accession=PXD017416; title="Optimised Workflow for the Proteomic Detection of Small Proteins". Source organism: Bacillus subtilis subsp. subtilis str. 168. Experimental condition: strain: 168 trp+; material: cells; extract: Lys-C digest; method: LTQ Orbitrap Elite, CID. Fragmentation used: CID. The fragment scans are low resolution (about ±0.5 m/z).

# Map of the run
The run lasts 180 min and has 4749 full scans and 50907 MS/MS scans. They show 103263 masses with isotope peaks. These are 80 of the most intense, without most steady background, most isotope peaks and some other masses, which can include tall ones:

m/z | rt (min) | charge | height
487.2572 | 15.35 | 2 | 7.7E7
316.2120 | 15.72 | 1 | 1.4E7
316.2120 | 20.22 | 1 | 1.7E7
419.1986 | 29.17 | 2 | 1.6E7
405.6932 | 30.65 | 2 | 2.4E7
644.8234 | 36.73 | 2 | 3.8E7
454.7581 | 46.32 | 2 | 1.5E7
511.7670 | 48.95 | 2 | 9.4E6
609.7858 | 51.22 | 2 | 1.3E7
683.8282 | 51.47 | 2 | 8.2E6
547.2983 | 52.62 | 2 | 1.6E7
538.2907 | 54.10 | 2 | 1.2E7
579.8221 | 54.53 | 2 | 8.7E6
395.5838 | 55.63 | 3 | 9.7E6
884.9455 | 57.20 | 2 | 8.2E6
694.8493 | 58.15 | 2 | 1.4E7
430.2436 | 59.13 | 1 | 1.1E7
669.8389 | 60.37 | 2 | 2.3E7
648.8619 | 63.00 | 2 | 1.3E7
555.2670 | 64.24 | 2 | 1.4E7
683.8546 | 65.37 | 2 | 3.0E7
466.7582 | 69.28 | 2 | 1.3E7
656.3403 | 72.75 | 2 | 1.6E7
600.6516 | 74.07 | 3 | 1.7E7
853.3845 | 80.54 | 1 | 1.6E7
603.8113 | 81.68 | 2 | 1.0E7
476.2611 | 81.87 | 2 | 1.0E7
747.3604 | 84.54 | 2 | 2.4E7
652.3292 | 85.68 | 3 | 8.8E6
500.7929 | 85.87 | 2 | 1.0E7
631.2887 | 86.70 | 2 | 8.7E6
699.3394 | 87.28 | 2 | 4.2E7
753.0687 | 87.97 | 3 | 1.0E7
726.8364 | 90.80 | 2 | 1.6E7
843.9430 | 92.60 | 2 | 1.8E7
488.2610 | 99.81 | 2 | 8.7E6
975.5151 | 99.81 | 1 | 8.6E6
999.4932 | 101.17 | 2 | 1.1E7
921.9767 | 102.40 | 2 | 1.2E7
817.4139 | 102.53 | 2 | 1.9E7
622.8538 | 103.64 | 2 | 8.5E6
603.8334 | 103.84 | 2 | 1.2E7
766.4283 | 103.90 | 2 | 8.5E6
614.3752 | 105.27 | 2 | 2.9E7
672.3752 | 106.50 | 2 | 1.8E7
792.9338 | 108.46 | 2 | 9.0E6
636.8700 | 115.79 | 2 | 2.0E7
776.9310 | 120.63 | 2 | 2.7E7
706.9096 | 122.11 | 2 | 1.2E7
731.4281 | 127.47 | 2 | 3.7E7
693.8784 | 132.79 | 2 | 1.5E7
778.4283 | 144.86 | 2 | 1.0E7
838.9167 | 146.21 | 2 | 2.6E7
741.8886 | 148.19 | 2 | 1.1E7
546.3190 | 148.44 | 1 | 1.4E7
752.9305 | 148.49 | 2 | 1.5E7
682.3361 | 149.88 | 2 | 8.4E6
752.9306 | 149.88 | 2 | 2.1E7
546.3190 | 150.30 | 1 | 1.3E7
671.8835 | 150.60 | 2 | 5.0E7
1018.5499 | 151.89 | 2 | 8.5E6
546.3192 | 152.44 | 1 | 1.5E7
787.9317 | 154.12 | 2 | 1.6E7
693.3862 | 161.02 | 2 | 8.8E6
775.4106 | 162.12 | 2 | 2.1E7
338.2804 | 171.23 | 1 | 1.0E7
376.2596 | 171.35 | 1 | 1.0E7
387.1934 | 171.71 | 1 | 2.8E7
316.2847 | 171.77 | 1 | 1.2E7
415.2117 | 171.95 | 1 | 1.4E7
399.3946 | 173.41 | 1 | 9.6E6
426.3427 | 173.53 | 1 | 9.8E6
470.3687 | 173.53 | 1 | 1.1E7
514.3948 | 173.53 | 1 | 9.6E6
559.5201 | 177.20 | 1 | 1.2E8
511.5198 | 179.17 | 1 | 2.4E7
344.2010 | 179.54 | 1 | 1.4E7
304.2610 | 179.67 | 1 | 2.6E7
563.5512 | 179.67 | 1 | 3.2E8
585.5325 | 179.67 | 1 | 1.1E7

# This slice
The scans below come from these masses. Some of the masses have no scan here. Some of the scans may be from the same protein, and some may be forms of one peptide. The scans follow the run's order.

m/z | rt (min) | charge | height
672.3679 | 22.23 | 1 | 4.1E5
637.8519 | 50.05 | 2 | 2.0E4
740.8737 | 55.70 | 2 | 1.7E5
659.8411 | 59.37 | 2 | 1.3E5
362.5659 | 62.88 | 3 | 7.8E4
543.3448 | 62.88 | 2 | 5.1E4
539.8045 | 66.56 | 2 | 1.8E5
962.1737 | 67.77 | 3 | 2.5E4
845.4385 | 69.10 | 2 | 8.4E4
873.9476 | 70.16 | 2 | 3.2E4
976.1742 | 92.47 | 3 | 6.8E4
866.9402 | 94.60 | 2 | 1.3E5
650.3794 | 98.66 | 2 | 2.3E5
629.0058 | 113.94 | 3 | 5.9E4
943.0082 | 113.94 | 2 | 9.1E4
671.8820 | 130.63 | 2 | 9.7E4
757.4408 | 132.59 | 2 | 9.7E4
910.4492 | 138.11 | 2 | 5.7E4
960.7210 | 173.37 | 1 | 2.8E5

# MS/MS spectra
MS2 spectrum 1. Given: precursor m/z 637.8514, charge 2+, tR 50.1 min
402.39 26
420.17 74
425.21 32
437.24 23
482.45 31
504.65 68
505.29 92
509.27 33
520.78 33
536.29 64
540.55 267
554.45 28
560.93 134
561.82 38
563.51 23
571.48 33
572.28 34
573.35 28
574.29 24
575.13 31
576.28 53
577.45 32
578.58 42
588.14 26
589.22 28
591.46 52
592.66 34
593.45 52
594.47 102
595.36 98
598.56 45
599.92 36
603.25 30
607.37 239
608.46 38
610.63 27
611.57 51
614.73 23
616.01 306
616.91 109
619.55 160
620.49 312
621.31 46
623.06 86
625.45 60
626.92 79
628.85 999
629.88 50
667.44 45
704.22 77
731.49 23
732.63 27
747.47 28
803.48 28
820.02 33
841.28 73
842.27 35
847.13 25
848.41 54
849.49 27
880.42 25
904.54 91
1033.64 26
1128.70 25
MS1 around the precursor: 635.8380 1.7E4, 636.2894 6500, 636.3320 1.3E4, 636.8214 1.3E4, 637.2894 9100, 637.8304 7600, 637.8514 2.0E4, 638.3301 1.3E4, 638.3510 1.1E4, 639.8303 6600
Assigned peaks: 420.17 = y4, 628.85 = precursor-H2O++, 667.44 = b6-NH3, 803.48 = y7, 904.54 = y8, 1033.64 = y9
Candidate sequences:
* QIETVIK(+43.01)GTDK 0.60
* QIETVIKGTDK(+43.01) 0.10
From: Probable NADH-dependent flavin oxidoreductase YqiG (yqiG, P54524), if the peptide is right

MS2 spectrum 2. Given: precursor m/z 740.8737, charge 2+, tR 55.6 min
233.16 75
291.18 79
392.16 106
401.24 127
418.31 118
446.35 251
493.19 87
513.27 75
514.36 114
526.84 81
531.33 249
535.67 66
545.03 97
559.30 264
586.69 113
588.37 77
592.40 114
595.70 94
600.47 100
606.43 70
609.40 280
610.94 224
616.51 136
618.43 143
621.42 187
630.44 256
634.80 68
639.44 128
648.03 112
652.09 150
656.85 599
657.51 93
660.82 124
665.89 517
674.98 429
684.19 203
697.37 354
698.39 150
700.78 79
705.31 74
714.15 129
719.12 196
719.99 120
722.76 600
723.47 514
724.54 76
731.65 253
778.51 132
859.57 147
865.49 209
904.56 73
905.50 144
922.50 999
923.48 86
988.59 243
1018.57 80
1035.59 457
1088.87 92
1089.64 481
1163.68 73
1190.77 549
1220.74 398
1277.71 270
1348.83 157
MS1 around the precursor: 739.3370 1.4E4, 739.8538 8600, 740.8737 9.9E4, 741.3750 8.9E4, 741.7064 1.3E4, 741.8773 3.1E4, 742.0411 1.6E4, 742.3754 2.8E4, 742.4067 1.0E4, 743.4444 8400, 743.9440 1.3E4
Assigned peaks: 233.16 = a2, 291.18 = y3, 392.16 = y4, 418.31 = a5, 446.35 = b5, 493.19 = y5, 531.33 = a6, 559.30 = b6, 588.37 = a7, 610.94 = y13++, 616.51 = b7, 639.44 = b13++, 674.98 = b14++, 778.51 = y7, 859.57 = b9, 865.49 = y8, 904.56 = y9-H2O, 905.50 = y9-NH3, 922.50 = y9, 923.48 = y9 iso1, 988.59 = b10, 1018.57 = y10-NH3, 1035.59 = y10, 1089.64 = b11, 1163.68 = y12, 1190.77 = b12, 1220.74 = y13, 1277.71 = b13, 1348.83 = b14
Candidate sequences:
* IFGGALGSRETTSAN 0.99
From: Probable L-serine dehydratase, alpha chain (sdaAA, O34607)

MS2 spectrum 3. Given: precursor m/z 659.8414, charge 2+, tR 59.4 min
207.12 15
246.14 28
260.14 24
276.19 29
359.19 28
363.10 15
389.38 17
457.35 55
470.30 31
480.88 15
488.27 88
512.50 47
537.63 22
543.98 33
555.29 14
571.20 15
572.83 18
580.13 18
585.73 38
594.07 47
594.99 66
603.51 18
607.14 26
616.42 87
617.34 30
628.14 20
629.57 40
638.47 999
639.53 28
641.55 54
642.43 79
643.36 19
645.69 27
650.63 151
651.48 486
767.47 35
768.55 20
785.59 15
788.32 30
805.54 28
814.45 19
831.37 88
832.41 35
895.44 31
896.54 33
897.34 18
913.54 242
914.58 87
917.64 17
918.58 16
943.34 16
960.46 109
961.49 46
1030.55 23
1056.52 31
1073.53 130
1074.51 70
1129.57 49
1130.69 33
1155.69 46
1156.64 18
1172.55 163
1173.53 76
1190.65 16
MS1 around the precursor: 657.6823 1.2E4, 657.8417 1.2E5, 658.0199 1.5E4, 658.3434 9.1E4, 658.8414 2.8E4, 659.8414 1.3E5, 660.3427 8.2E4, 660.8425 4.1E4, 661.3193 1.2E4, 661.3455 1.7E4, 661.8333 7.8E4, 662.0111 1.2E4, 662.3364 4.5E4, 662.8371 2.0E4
Assigned peaks: 246.14 = y2, 260.14 = b2-H2O, 359.19 = y3, 457.35 = y8++, 470.30 = y4-H2O, 488.27 = y4, 594.99 = y10++, 650.63 = precursor-H2O++, 831.37 = b7, 832.41 = b7 iso1, 895.44 = y8-H2O, 896.54 = y8-NH3, 913.54 = y8, 914.58 = y8 iso1, 960.46 = b8, 961.49 = b8 iso1, 1056.52 = b9-NH3, 1073.53 = b9, 1074.51 = b9 iso1, 1155.69 = b10-NH3, 1156.64 = b10-NH3 iso1, 1172.55 = b10, 1173.53 = b10 iso1
Candidate sequences:
* (+43.01)-SFQPGRDELVK 0.85
From: Xanthine phosphoribosyltransferase (xpt, P42085)

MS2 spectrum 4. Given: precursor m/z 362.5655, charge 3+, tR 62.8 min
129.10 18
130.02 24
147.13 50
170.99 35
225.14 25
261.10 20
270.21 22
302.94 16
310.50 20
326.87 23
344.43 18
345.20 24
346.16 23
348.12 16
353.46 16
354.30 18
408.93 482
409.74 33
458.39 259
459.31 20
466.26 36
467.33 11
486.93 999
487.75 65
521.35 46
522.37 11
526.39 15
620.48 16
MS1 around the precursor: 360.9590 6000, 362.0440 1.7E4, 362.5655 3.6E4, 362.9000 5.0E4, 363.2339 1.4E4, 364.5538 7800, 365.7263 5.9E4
Assigned peaks: 130.02 = y1-NH3, 147.13 = y1, 170.99 = b2, 261.10 = y4++, 270.21 = b3, 408.93 = y7++, 458.39 = y8++, 466.26 = b5, 467.33 = b5 iso1, 486.93 = y9++, 521.35 = y4, 522.37 = y4 iso1
Candidate sequences:
* LGVPVVFARK 0.99
From: Xanthine phosphoribosyltransferase (xpt, P42085)

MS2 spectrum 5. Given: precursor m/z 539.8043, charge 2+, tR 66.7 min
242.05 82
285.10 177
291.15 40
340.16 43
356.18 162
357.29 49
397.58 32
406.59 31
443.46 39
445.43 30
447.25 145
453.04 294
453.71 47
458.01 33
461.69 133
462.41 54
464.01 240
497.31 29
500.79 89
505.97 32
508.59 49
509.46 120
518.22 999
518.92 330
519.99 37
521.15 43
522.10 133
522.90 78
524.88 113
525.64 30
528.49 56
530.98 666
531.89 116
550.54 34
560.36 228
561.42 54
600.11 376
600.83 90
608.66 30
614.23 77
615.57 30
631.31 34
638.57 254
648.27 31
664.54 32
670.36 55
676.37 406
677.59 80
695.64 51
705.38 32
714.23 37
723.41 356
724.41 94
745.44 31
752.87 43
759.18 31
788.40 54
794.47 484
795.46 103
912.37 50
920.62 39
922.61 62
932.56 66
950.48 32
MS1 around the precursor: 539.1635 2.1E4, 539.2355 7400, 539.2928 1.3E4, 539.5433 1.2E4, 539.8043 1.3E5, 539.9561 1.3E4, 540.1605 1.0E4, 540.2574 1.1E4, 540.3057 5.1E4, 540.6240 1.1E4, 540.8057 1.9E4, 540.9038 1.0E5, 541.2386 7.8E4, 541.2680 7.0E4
Assigned peaks: 285.10 = b2, 291.15 = y3, 356.18 = b3, 357.29 = b3 iso1, 447.25 = y4, 461.69 = y8++, 530.98 = precursor-H2O++, 560.36 = y5, 561.42 = y5 iso1, 614.23 = b5-H2O, 705.38 = y6-H2O, 723.41 = y6, 724.41 = y6 iso1, 788.40 = b6, 794.47 = y7, 795.46 = y7 iso1, 922.61 = y8, 932.56 = b8
Candidate sequences:
* (+43.01)-LQAYIRSGK 0.90
From: Probable L-serine dehydratase, alpha chain (sdaAA, O34607)

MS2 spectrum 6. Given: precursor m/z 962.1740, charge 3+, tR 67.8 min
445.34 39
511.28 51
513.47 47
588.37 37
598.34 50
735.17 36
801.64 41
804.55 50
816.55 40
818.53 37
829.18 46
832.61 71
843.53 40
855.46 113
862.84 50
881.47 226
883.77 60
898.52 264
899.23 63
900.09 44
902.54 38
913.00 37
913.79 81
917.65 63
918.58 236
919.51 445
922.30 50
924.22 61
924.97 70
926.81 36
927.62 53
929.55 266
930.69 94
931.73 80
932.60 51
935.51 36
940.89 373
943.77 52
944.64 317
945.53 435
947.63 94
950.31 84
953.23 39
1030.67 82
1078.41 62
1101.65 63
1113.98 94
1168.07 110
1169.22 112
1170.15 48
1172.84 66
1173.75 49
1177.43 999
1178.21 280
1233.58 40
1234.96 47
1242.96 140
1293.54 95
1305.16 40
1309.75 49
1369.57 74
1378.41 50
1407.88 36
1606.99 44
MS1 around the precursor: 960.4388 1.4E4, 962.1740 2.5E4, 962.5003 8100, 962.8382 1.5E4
Assigned peaks: 832.61 = y7, 913.79 = b9 or b27+++, 929.55 = y8, 930.69 = y8 iso1, 1030.67 = y9, 1101.65 = y10, 1172.84 = y11, 1173.75 = y11 iso1, 1177.43 = y23++, 1242.96 = y24++, 1293.54 = y25++
Candidate sequences:
* IGQTMPTALRETGEGGLAATPTGRELEK 0.65
* IGQTMPTALRETGQGGLAATPTGRELEK selected as M+1 0.25

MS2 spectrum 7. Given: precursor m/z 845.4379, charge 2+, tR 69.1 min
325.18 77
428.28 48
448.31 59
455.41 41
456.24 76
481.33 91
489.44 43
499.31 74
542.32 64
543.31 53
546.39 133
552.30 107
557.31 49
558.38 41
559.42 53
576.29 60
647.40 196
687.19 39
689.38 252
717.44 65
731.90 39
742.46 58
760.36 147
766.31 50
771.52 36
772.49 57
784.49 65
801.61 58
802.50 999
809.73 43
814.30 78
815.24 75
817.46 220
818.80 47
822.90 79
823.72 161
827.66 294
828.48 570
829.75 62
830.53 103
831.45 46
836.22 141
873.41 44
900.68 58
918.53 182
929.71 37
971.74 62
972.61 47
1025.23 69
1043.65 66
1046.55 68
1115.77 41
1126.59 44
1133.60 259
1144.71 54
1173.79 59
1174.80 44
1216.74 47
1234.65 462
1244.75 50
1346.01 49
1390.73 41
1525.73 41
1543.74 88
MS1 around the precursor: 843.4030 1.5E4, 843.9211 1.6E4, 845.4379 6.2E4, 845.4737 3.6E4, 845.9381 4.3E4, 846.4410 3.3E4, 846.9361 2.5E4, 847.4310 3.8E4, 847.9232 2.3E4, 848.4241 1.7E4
Assigned peaks: 428.28 = a5, 456.24 = b5, 546.39 = y6, 557.31 = b6, 647.40 = y7, 742.46 = y8-H2O, 760.36 = y8, 772.49 = b8, 817.46 = y9, 836.22 = precursor-H2O++, 873.41 = b9, 918.53 = y10, 1043.65 = b11, 1046.55 = y11, 1126.59 = b12-H2O, 1133.60 = y12, 1144.71 = b12, 1234.65 = y13, 1390.73 = y15, 1525.73 = b17-H2O, 1543.74 = b17
Candidate sequences:
* GLEGVTSQTGLTGGDAVK 0.99
From: Probable L-serine dehydratase, alpha chain (sdaAA, O34607)

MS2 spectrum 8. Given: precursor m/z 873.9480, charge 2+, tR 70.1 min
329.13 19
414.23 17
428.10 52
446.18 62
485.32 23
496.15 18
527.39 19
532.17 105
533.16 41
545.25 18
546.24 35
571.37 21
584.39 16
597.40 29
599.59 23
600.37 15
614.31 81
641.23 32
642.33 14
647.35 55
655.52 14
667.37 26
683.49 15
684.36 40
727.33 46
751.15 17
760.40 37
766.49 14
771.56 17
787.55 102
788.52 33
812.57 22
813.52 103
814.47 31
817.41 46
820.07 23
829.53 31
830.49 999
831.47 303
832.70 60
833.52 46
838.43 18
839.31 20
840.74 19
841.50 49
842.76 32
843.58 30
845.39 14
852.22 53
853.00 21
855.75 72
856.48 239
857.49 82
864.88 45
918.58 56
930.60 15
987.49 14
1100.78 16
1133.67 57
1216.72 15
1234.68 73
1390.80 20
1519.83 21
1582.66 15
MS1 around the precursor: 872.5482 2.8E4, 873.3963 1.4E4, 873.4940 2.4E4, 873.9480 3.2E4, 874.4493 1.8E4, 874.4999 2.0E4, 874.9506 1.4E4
Compared with scan 7, the neutral mass is about 57.02 Da heavier. Recurring here: that scan's y6, y7, y8, y9, y10, y12 and y13. Moved by the same mass: scan 7's b6 to 614.31, b8 to 829.53.
Assigned peaks: 485.32 = a5, 546.24 = y6, 614.31 = b6, 647.35 = y7, 667.37 = y14++, 684.36 = b7-NH3, 760.40 = y8, 817.41 = y9, 829.53 = b8, 864.88 = precursor-H2O++, 918.58 = y10, 987.49 = b10, 1133.67 = y12, 1234.68 = y13, 1519.83 = y16
Candidate sequences:
* (+57.02)-GLEGVTSQTGLTGGDAVK 0.60
* GLE(+57.02)GVTSQTGLTGGDAVK 0.05
From: Probable L-serine dehydratase, alpha chain (sdaAA, O34607), if the peptide is right

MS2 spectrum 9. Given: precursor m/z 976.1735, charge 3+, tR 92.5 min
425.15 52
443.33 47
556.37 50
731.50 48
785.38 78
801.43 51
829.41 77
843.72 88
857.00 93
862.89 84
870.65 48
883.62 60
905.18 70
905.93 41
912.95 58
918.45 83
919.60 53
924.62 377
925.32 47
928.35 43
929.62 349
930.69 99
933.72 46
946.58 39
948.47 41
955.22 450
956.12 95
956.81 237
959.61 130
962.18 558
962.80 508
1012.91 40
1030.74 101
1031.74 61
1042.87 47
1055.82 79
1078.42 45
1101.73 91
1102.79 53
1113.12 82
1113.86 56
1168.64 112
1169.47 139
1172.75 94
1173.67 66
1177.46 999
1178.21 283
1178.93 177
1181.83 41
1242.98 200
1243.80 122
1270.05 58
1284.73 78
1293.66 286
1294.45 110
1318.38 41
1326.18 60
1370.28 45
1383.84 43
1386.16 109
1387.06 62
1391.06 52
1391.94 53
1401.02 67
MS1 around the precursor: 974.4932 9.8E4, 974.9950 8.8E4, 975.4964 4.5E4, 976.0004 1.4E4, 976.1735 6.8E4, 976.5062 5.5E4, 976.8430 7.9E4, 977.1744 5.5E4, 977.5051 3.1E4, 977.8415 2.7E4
Assigned peaks: 443.33 = b4, 556.37 = b5-H2O, 731.50 = y6, 843.72 = y17++ or b8, 862.89 = y25+++, 924.62 = y27+++, 929.62 = y8, 930.69 = y8 iso1, 956.81 = b9, 1030.74 = y9, 1031.74 = y9 iso1, 1042.87 = y20++, 1078.42 = y21++, 1101.73 = y10, 1102.79 = y10 iso1, 1172.75 = y11, 1173.67 = y11 iso1, 1177.46 = y23++, 1242.98 = y24++, 1270.05 = b25++, 1293.66 = y25++, 1386.16 = y27++, 1391.06 = b27++
Candidate sequences:
* (+43.01)-IGQTMPTALRETGQGGLAATPTGRELEK 0.80
From: Probable L-serine dehydratase, alpha chain (sdaAA, O34607), if the peptide is right

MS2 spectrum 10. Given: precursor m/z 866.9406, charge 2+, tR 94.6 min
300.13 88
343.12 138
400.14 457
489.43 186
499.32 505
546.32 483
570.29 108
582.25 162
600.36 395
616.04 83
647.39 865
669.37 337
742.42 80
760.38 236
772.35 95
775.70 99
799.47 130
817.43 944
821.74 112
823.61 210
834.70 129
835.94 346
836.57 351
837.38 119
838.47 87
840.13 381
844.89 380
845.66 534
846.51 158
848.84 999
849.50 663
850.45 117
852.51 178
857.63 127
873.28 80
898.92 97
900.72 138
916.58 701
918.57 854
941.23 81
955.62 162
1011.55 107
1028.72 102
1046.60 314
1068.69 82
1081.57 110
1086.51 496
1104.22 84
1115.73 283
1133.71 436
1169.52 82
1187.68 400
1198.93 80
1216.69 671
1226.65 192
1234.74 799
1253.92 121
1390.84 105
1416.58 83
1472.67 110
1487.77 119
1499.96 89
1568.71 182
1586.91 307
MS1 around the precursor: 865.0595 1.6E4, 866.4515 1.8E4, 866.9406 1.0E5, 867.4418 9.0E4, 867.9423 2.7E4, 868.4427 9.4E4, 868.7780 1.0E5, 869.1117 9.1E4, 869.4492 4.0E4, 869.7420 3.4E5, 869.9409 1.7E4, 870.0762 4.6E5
Compared with scan 7, this peptide measures about 43.01 Da heavier. The peaks in common include scan 7's y7, y8, y9, y10, y11, y12, y13 and y15. Moved by the same mass: scan 7's b5 to 499.32, b6 to 600.36, b9 to 916.58, b11 to 1086.51, b12 to 1187.68.
Assigned peaks: 343.12 = b3, 400.14 = b4, 489.43 = y5, 499.32 = b5, 546.32 = y6, 582.25 = b6-H2O, 600.36 = b6, 647.39 = y7, 669.37 = b7-H2O, 742.42 = y8-H2O, 760.38 = y8, 799.47 = y9-H2O, 817.43 = y9, 916.58 = b9, 918.57 = y10, 955.62 = b10-H2O, 1046.60 = y11, 1068.69 = b11-H2O, 1086.51 = b11, 1133.71 = y12, 1169.52 = b12-H2O, 1187.68 = b12, 1226.65 = b13-H2O, 1234.74 = y13, 1390.84 = y15, 1416.58 = b15, 1487.77 = b16, 1568.71 = b17-H2O, 1586.91 = b17
Candidate sequences:
* (+43.01)-GLEGVTSQTGLTGGDAVK 0.90
From: Probable L-serine dehydratase, alpha chain (sdaAA, O34607)

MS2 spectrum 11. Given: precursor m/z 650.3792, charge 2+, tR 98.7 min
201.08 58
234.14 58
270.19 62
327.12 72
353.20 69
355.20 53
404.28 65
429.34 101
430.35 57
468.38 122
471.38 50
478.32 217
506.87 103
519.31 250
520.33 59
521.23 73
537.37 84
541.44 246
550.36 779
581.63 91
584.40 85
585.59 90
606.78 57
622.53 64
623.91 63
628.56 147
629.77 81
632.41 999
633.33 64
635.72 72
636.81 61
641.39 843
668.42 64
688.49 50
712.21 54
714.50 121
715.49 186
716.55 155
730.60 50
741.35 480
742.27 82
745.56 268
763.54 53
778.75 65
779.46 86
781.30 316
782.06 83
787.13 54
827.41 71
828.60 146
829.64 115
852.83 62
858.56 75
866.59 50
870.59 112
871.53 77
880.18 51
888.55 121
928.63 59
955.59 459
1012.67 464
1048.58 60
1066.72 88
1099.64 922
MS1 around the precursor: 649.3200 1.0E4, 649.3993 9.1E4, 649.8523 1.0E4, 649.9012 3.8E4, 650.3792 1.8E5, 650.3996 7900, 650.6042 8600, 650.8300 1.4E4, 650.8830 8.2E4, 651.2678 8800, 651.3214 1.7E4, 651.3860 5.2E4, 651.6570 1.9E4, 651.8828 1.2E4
Assigned peaks: 201.08 = b2, 234.14 = y2, 270.19 = b3-H2O, 327.12 = b4-H2O, 404.28 = y4, 478.32 = y9++, 506.87 = y10++, 519.31 = y5, 520.33 = y5 iso1, 537.37 = b6-H2O, 541.44 = y11-H2O++, 550.36 = y11++, 632.41 = y6, 633.33 = y6 iso1, 641.39 = precursor-H2O++, 668.42 = b7, 745.56 = y7, 763.54 = b8-H2O, 858.56 = y8, 955.59 = y9, 1012.67 = y10, 1048.58 = b11-H2O, 1066.72 = b11, 1099.64 = y11
Candidate sequences:
* SLSGPLILDAVSK 0.99
From: Probable L-serine dehydratase, alpha chain (sdaAA, O34607)

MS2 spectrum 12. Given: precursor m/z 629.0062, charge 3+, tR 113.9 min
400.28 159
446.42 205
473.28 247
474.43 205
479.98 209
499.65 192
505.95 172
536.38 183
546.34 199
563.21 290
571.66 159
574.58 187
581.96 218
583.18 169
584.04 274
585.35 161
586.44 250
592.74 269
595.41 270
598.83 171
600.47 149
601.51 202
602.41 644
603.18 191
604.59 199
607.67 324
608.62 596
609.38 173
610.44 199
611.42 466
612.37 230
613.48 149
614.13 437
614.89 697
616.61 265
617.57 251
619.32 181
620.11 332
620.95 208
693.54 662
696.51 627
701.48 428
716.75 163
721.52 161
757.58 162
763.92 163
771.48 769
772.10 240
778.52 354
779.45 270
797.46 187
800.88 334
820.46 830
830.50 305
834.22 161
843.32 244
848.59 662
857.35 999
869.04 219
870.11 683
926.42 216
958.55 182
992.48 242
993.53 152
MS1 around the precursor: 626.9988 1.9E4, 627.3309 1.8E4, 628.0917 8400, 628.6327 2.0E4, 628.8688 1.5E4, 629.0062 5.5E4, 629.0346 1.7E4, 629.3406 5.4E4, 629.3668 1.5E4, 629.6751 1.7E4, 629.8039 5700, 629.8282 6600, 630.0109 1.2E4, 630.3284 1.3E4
Assigned peaks: 473.28 = y4, 595.41 = y10++, 602.41 = y5, 696.51 = b6, 701.48 = y6, 763.92 = b13++, 797.46 = b7, 800.88 = y14++, 820.46 = b14++, 830.50 = y7, 857.35 = y15++, 870.11 = b15++, 926.42 = b8
Candidate sequences:
* (+43.01)-QIARALTEEEVENIVK 0.90
From: Probable NADH-dependent flavin oxidoreductase YqiG (yqiG, P54524)

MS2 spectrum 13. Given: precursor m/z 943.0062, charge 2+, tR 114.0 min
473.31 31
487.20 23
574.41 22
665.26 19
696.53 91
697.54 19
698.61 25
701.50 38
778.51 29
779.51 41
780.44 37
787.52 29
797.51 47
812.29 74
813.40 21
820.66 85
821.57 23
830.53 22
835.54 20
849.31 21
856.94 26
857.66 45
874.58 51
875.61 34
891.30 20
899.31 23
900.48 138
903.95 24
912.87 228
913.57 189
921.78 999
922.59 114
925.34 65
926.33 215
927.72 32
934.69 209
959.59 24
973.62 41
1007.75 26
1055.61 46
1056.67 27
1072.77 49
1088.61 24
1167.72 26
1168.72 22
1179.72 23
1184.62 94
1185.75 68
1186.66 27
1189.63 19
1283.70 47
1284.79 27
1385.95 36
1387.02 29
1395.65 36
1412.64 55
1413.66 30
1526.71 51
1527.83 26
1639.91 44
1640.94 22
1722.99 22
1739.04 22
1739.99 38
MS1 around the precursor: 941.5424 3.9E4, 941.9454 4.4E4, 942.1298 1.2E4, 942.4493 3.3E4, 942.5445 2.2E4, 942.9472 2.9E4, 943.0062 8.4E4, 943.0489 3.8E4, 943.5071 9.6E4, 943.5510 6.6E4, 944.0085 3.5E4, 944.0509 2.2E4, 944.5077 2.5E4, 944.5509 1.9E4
Same neutral mass as scan 12, in a different charge state and at about the same time. The peaks in common include that scan's b6, b7, b14++, y4, y6, y7 and y15++.
Assigned peaks: 473.31 = y4, 696.53 = b6, 697.54 = b6 iso1, 701.50 = y6, 779.51 = b7-H2O, 797.51 = b7, 820.66 = b14++, 830.53 = y7, 857.66 = y15++, 959.59 = y8, 1055.61 = b9, 1056.67 = b9 iso1, 1088.61 = y9, 1167.72 = b10-NH3, 1168.72 = b10-NH3 iso1, 1184.62 = b10, 1185.75 = b10 iso1, 1189.63 = y10, 1283.70 = b11, 1395.65 = b12-NH3, 1412.64 = b12, 1413.66 = b12 iso1, 1526.71 = b13, 1527.83 = b13 iso1, 1639.91 = b14, 1640.94 = b14 iso1, 1739.04 = b15
Candidate sequences:
* (+43.01)-QIARALTEEEVENIVK 0.90
From: Probable NADH-dependent flavin oxidoreductase YqiG (yqiG, P54524)

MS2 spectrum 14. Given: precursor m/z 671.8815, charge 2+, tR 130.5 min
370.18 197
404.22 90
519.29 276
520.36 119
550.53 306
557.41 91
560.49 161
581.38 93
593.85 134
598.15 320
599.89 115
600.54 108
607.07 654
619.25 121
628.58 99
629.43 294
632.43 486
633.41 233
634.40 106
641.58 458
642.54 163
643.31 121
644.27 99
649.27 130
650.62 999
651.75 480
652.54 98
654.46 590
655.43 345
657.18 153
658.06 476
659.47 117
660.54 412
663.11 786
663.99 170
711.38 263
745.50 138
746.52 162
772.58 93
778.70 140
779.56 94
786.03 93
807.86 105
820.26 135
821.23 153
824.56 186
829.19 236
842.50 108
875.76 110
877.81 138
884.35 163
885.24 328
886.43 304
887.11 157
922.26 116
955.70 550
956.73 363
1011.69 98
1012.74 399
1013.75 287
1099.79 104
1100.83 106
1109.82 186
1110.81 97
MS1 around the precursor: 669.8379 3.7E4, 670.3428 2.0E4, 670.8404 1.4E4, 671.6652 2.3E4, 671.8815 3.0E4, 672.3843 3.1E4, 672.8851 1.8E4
Compared with scan 11, this peptide measures about 43.00 Da heavier. The peaks in common include scan 11's y4, y5, y6, y7, y9, y10, y11 and y11++. Shifted by that mass: that scan's b7 to 711.38, b11 to 1109.82.
Assigned peaks: 370.18 = b4-H2O, 404.22 = y4, 519.29 = y5, 520.36 = y5 iso1, 550.53 = y11++, 598.15 = b6 or y12-H2O++, 607.07 = y12++, 632.43 = y6, 633.41 = y6 iso1, 663.11 = precursor-H2O++, 711.38 = b7, 745.50 = y7, 824.56 = b8, 955.70 = y9, 956.73 = y9 iso1, 1012.74 = y10, 1013.75 = y10 iso1, 1099.79 = y11, 1109.82 = b11, 1110.81 = b11 iso1
Candidate sequences:
* (+43.01)-SLSGPLILDAVSK 0.75
From: Probable L-serine dehydratase, alpha chain (sdaAA, O34607), if the peptide is right

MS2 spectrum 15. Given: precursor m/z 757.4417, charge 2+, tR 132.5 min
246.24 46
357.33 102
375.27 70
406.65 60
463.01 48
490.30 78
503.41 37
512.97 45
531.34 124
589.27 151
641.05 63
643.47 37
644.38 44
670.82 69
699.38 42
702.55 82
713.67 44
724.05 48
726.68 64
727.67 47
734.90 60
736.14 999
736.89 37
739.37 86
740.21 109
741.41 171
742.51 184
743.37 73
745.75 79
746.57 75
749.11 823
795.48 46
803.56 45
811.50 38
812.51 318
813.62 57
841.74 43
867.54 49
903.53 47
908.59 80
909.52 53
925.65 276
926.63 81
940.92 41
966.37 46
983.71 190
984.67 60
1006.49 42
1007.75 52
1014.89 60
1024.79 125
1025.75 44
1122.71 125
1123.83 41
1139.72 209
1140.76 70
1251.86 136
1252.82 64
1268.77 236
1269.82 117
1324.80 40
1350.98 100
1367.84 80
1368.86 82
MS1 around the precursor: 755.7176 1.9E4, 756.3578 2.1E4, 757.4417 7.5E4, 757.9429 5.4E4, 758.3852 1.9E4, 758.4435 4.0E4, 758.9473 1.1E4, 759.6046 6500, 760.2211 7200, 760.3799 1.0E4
Assigned peaks: 246.24 = y2, 357.33 = y3-H2O, 375.27 = y3, 490.30 = y4, 503.41 = a4, 531.34 = b4, 589.27 = y5, 702.55 = y6, 741.41 = b6, 795.48 = b7-NH3, 812.51 = b7, 813.62 = b7 iso1, 908.59 = b8-NH3, 909.52 = b8-NH3 iso1, 925.65 = b8, 926.63 = b8 iso1, 983.71 = y9, 984.67 = y9 iso1, 1007.75 = b9-NH3, 1024.79 = b9, 1025.75 = b9 iso1, 1122.71 = b10-NH3, 1123.83 = b10-NH3 iso1, 1139.72 = b10, 1140.76 = b10 iso1, 1251.86 = b11-NH3, 1252.82 = b11-NH3 iso1, 1268.77 = b11, 1269.82 = b11 iso1, 1367.84 = b12, 1368.86 = b12 iso1
Candidate sequences:
* (+43.01)-RLAFPLAIVDEVK 0.75
From: Probable NADH-dependent flavin oxidoreductase YqiG (yqiG, P54524), if the peptide is right

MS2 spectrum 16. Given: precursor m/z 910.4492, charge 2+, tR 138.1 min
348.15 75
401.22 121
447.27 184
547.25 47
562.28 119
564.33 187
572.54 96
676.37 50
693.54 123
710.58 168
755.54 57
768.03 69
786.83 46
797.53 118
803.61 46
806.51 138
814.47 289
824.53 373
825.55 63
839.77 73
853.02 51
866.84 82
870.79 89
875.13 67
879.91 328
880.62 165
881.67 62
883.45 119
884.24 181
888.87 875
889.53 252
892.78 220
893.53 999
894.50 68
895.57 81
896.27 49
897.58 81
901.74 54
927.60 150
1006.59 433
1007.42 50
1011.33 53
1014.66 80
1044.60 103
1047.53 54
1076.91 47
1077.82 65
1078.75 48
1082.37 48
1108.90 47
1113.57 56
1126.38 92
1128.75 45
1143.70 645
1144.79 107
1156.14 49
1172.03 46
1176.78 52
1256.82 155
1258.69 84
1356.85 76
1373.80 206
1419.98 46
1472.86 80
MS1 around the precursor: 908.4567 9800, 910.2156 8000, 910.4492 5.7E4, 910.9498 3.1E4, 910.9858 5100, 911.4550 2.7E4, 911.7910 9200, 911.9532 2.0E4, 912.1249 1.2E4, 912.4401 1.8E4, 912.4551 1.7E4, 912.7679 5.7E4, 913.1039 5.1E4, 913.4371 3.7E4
Assigned peaks: 348.15 = y3, 401.22 = b3, 447.27 = y4 or y8++, 547.25 = b4-NH3, 562.28 = y5, 564.33 = b4, 572.54 = y10++, 676.37 = y6-NH3, 693.54 = y6, 710.58 = y12++, 768.03 = y13++, 806.51 = y7, 814.47 = b6, 824.53 = y14++, 893.53 = y8, 894.50 = y8 iso1, 901.74 = precursor-H2O++, 927.60 = b7, 1006.59 = y9, 1007.42 = y9 iso1, 1014.66 = b8, 1143.70 = y10, 1144.79 = y10 iso1, 1256.82 = y11, 1258.69 = b10, 1373.80 = b11, 1472.86 = b12
Candidate sequences:
* (+43.01)-ELDYLHISLMDVNSK 0.85
From: Probable NADH-dependent flavin oxidoreductase YqiG (yqiG, P54524)

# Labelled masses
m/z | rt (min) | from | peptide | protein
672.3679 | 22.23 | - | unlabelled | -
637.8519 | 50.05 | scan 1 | QIETVIK(+43.01)GTDK (uncertain) | yqiG, if the peptide is right
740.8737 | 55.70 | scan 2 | IFGGALGSRETTSAN | sdaAA
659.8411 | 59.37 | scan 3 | (+43.01)-SFQPGRDELVK | xpt
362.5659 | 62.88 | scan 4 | LGVPVVFARK | xpt
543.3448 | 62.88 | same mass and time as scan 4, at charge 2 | LGVPVVFARK | xpt
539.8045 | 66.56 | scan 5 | (+43.01)-LQAYIRSGK | sdaAA
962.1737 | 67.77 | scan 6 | IGQTMPTALRETGEGGLAATPTGRELEK (uncertain) | -
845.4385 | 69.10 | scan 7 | GLEGVTSQTGLTGGDAVK | sdaAA
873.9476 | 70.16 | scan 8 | (+57.02)-GLEGVTSQTGLTGGDAVK (uncertain) | sdaAA, if the peptide is right
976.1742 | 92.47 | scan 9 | (+43.01)-IGQTMPTALRETGQGGLAATPTGRELEK (uncertain) | sdaAA, if the peptide is right
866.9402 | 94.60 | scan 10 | (+43.01)-GLEGVTSQTGLTGGDAVK | sdaAA
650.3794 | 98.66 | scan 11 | SLSGPLILDAVSK | sdaAA
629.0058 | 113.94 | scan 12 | (+43.01)-QIARALTEEEVENIVK | yqiG
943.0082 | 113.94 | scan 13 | (+43.01)-QIARALTEEEVENIVK | yqiG
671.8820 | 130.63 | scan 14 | (+43.01)-SLSGPLILDAVSK (uncertain) | sdaAA, if the peptide is right
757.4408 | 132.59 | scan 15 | (+43.01)-RLAFPLAIVDEVK (uncertain) | yqiG, if the peptide is right
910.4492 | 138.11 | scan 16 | (+43.01)-ELDYLHISLMDVNSK | yqiG
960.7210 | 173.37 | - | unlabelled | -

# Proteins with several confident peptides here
- Scans 2, 5, 7, 10 and 11: 4 peptides of Probable L-serine dehydratase, alpha chain (sdaAA, O34607). These scans cover residues 56-95 and 286-300 of its 300 residues. Scans 8, 9 and 14 may belong here too.
- Scans 3 and 4: 2 peptides of Xanthine phosphoribosyltransferase (xpt, P42085). These scans cover residues 72-81 and 157-167 of its 194 residues.
- Scans 12, 13 and 16: 2 peptides of Probable NADH-dependent flavin oxidoreductase YqiG (yqiG, P54524). These scans cover residues 134-149 and 253-267 of its 372 residues. Scans 1 and 15 may belong here too.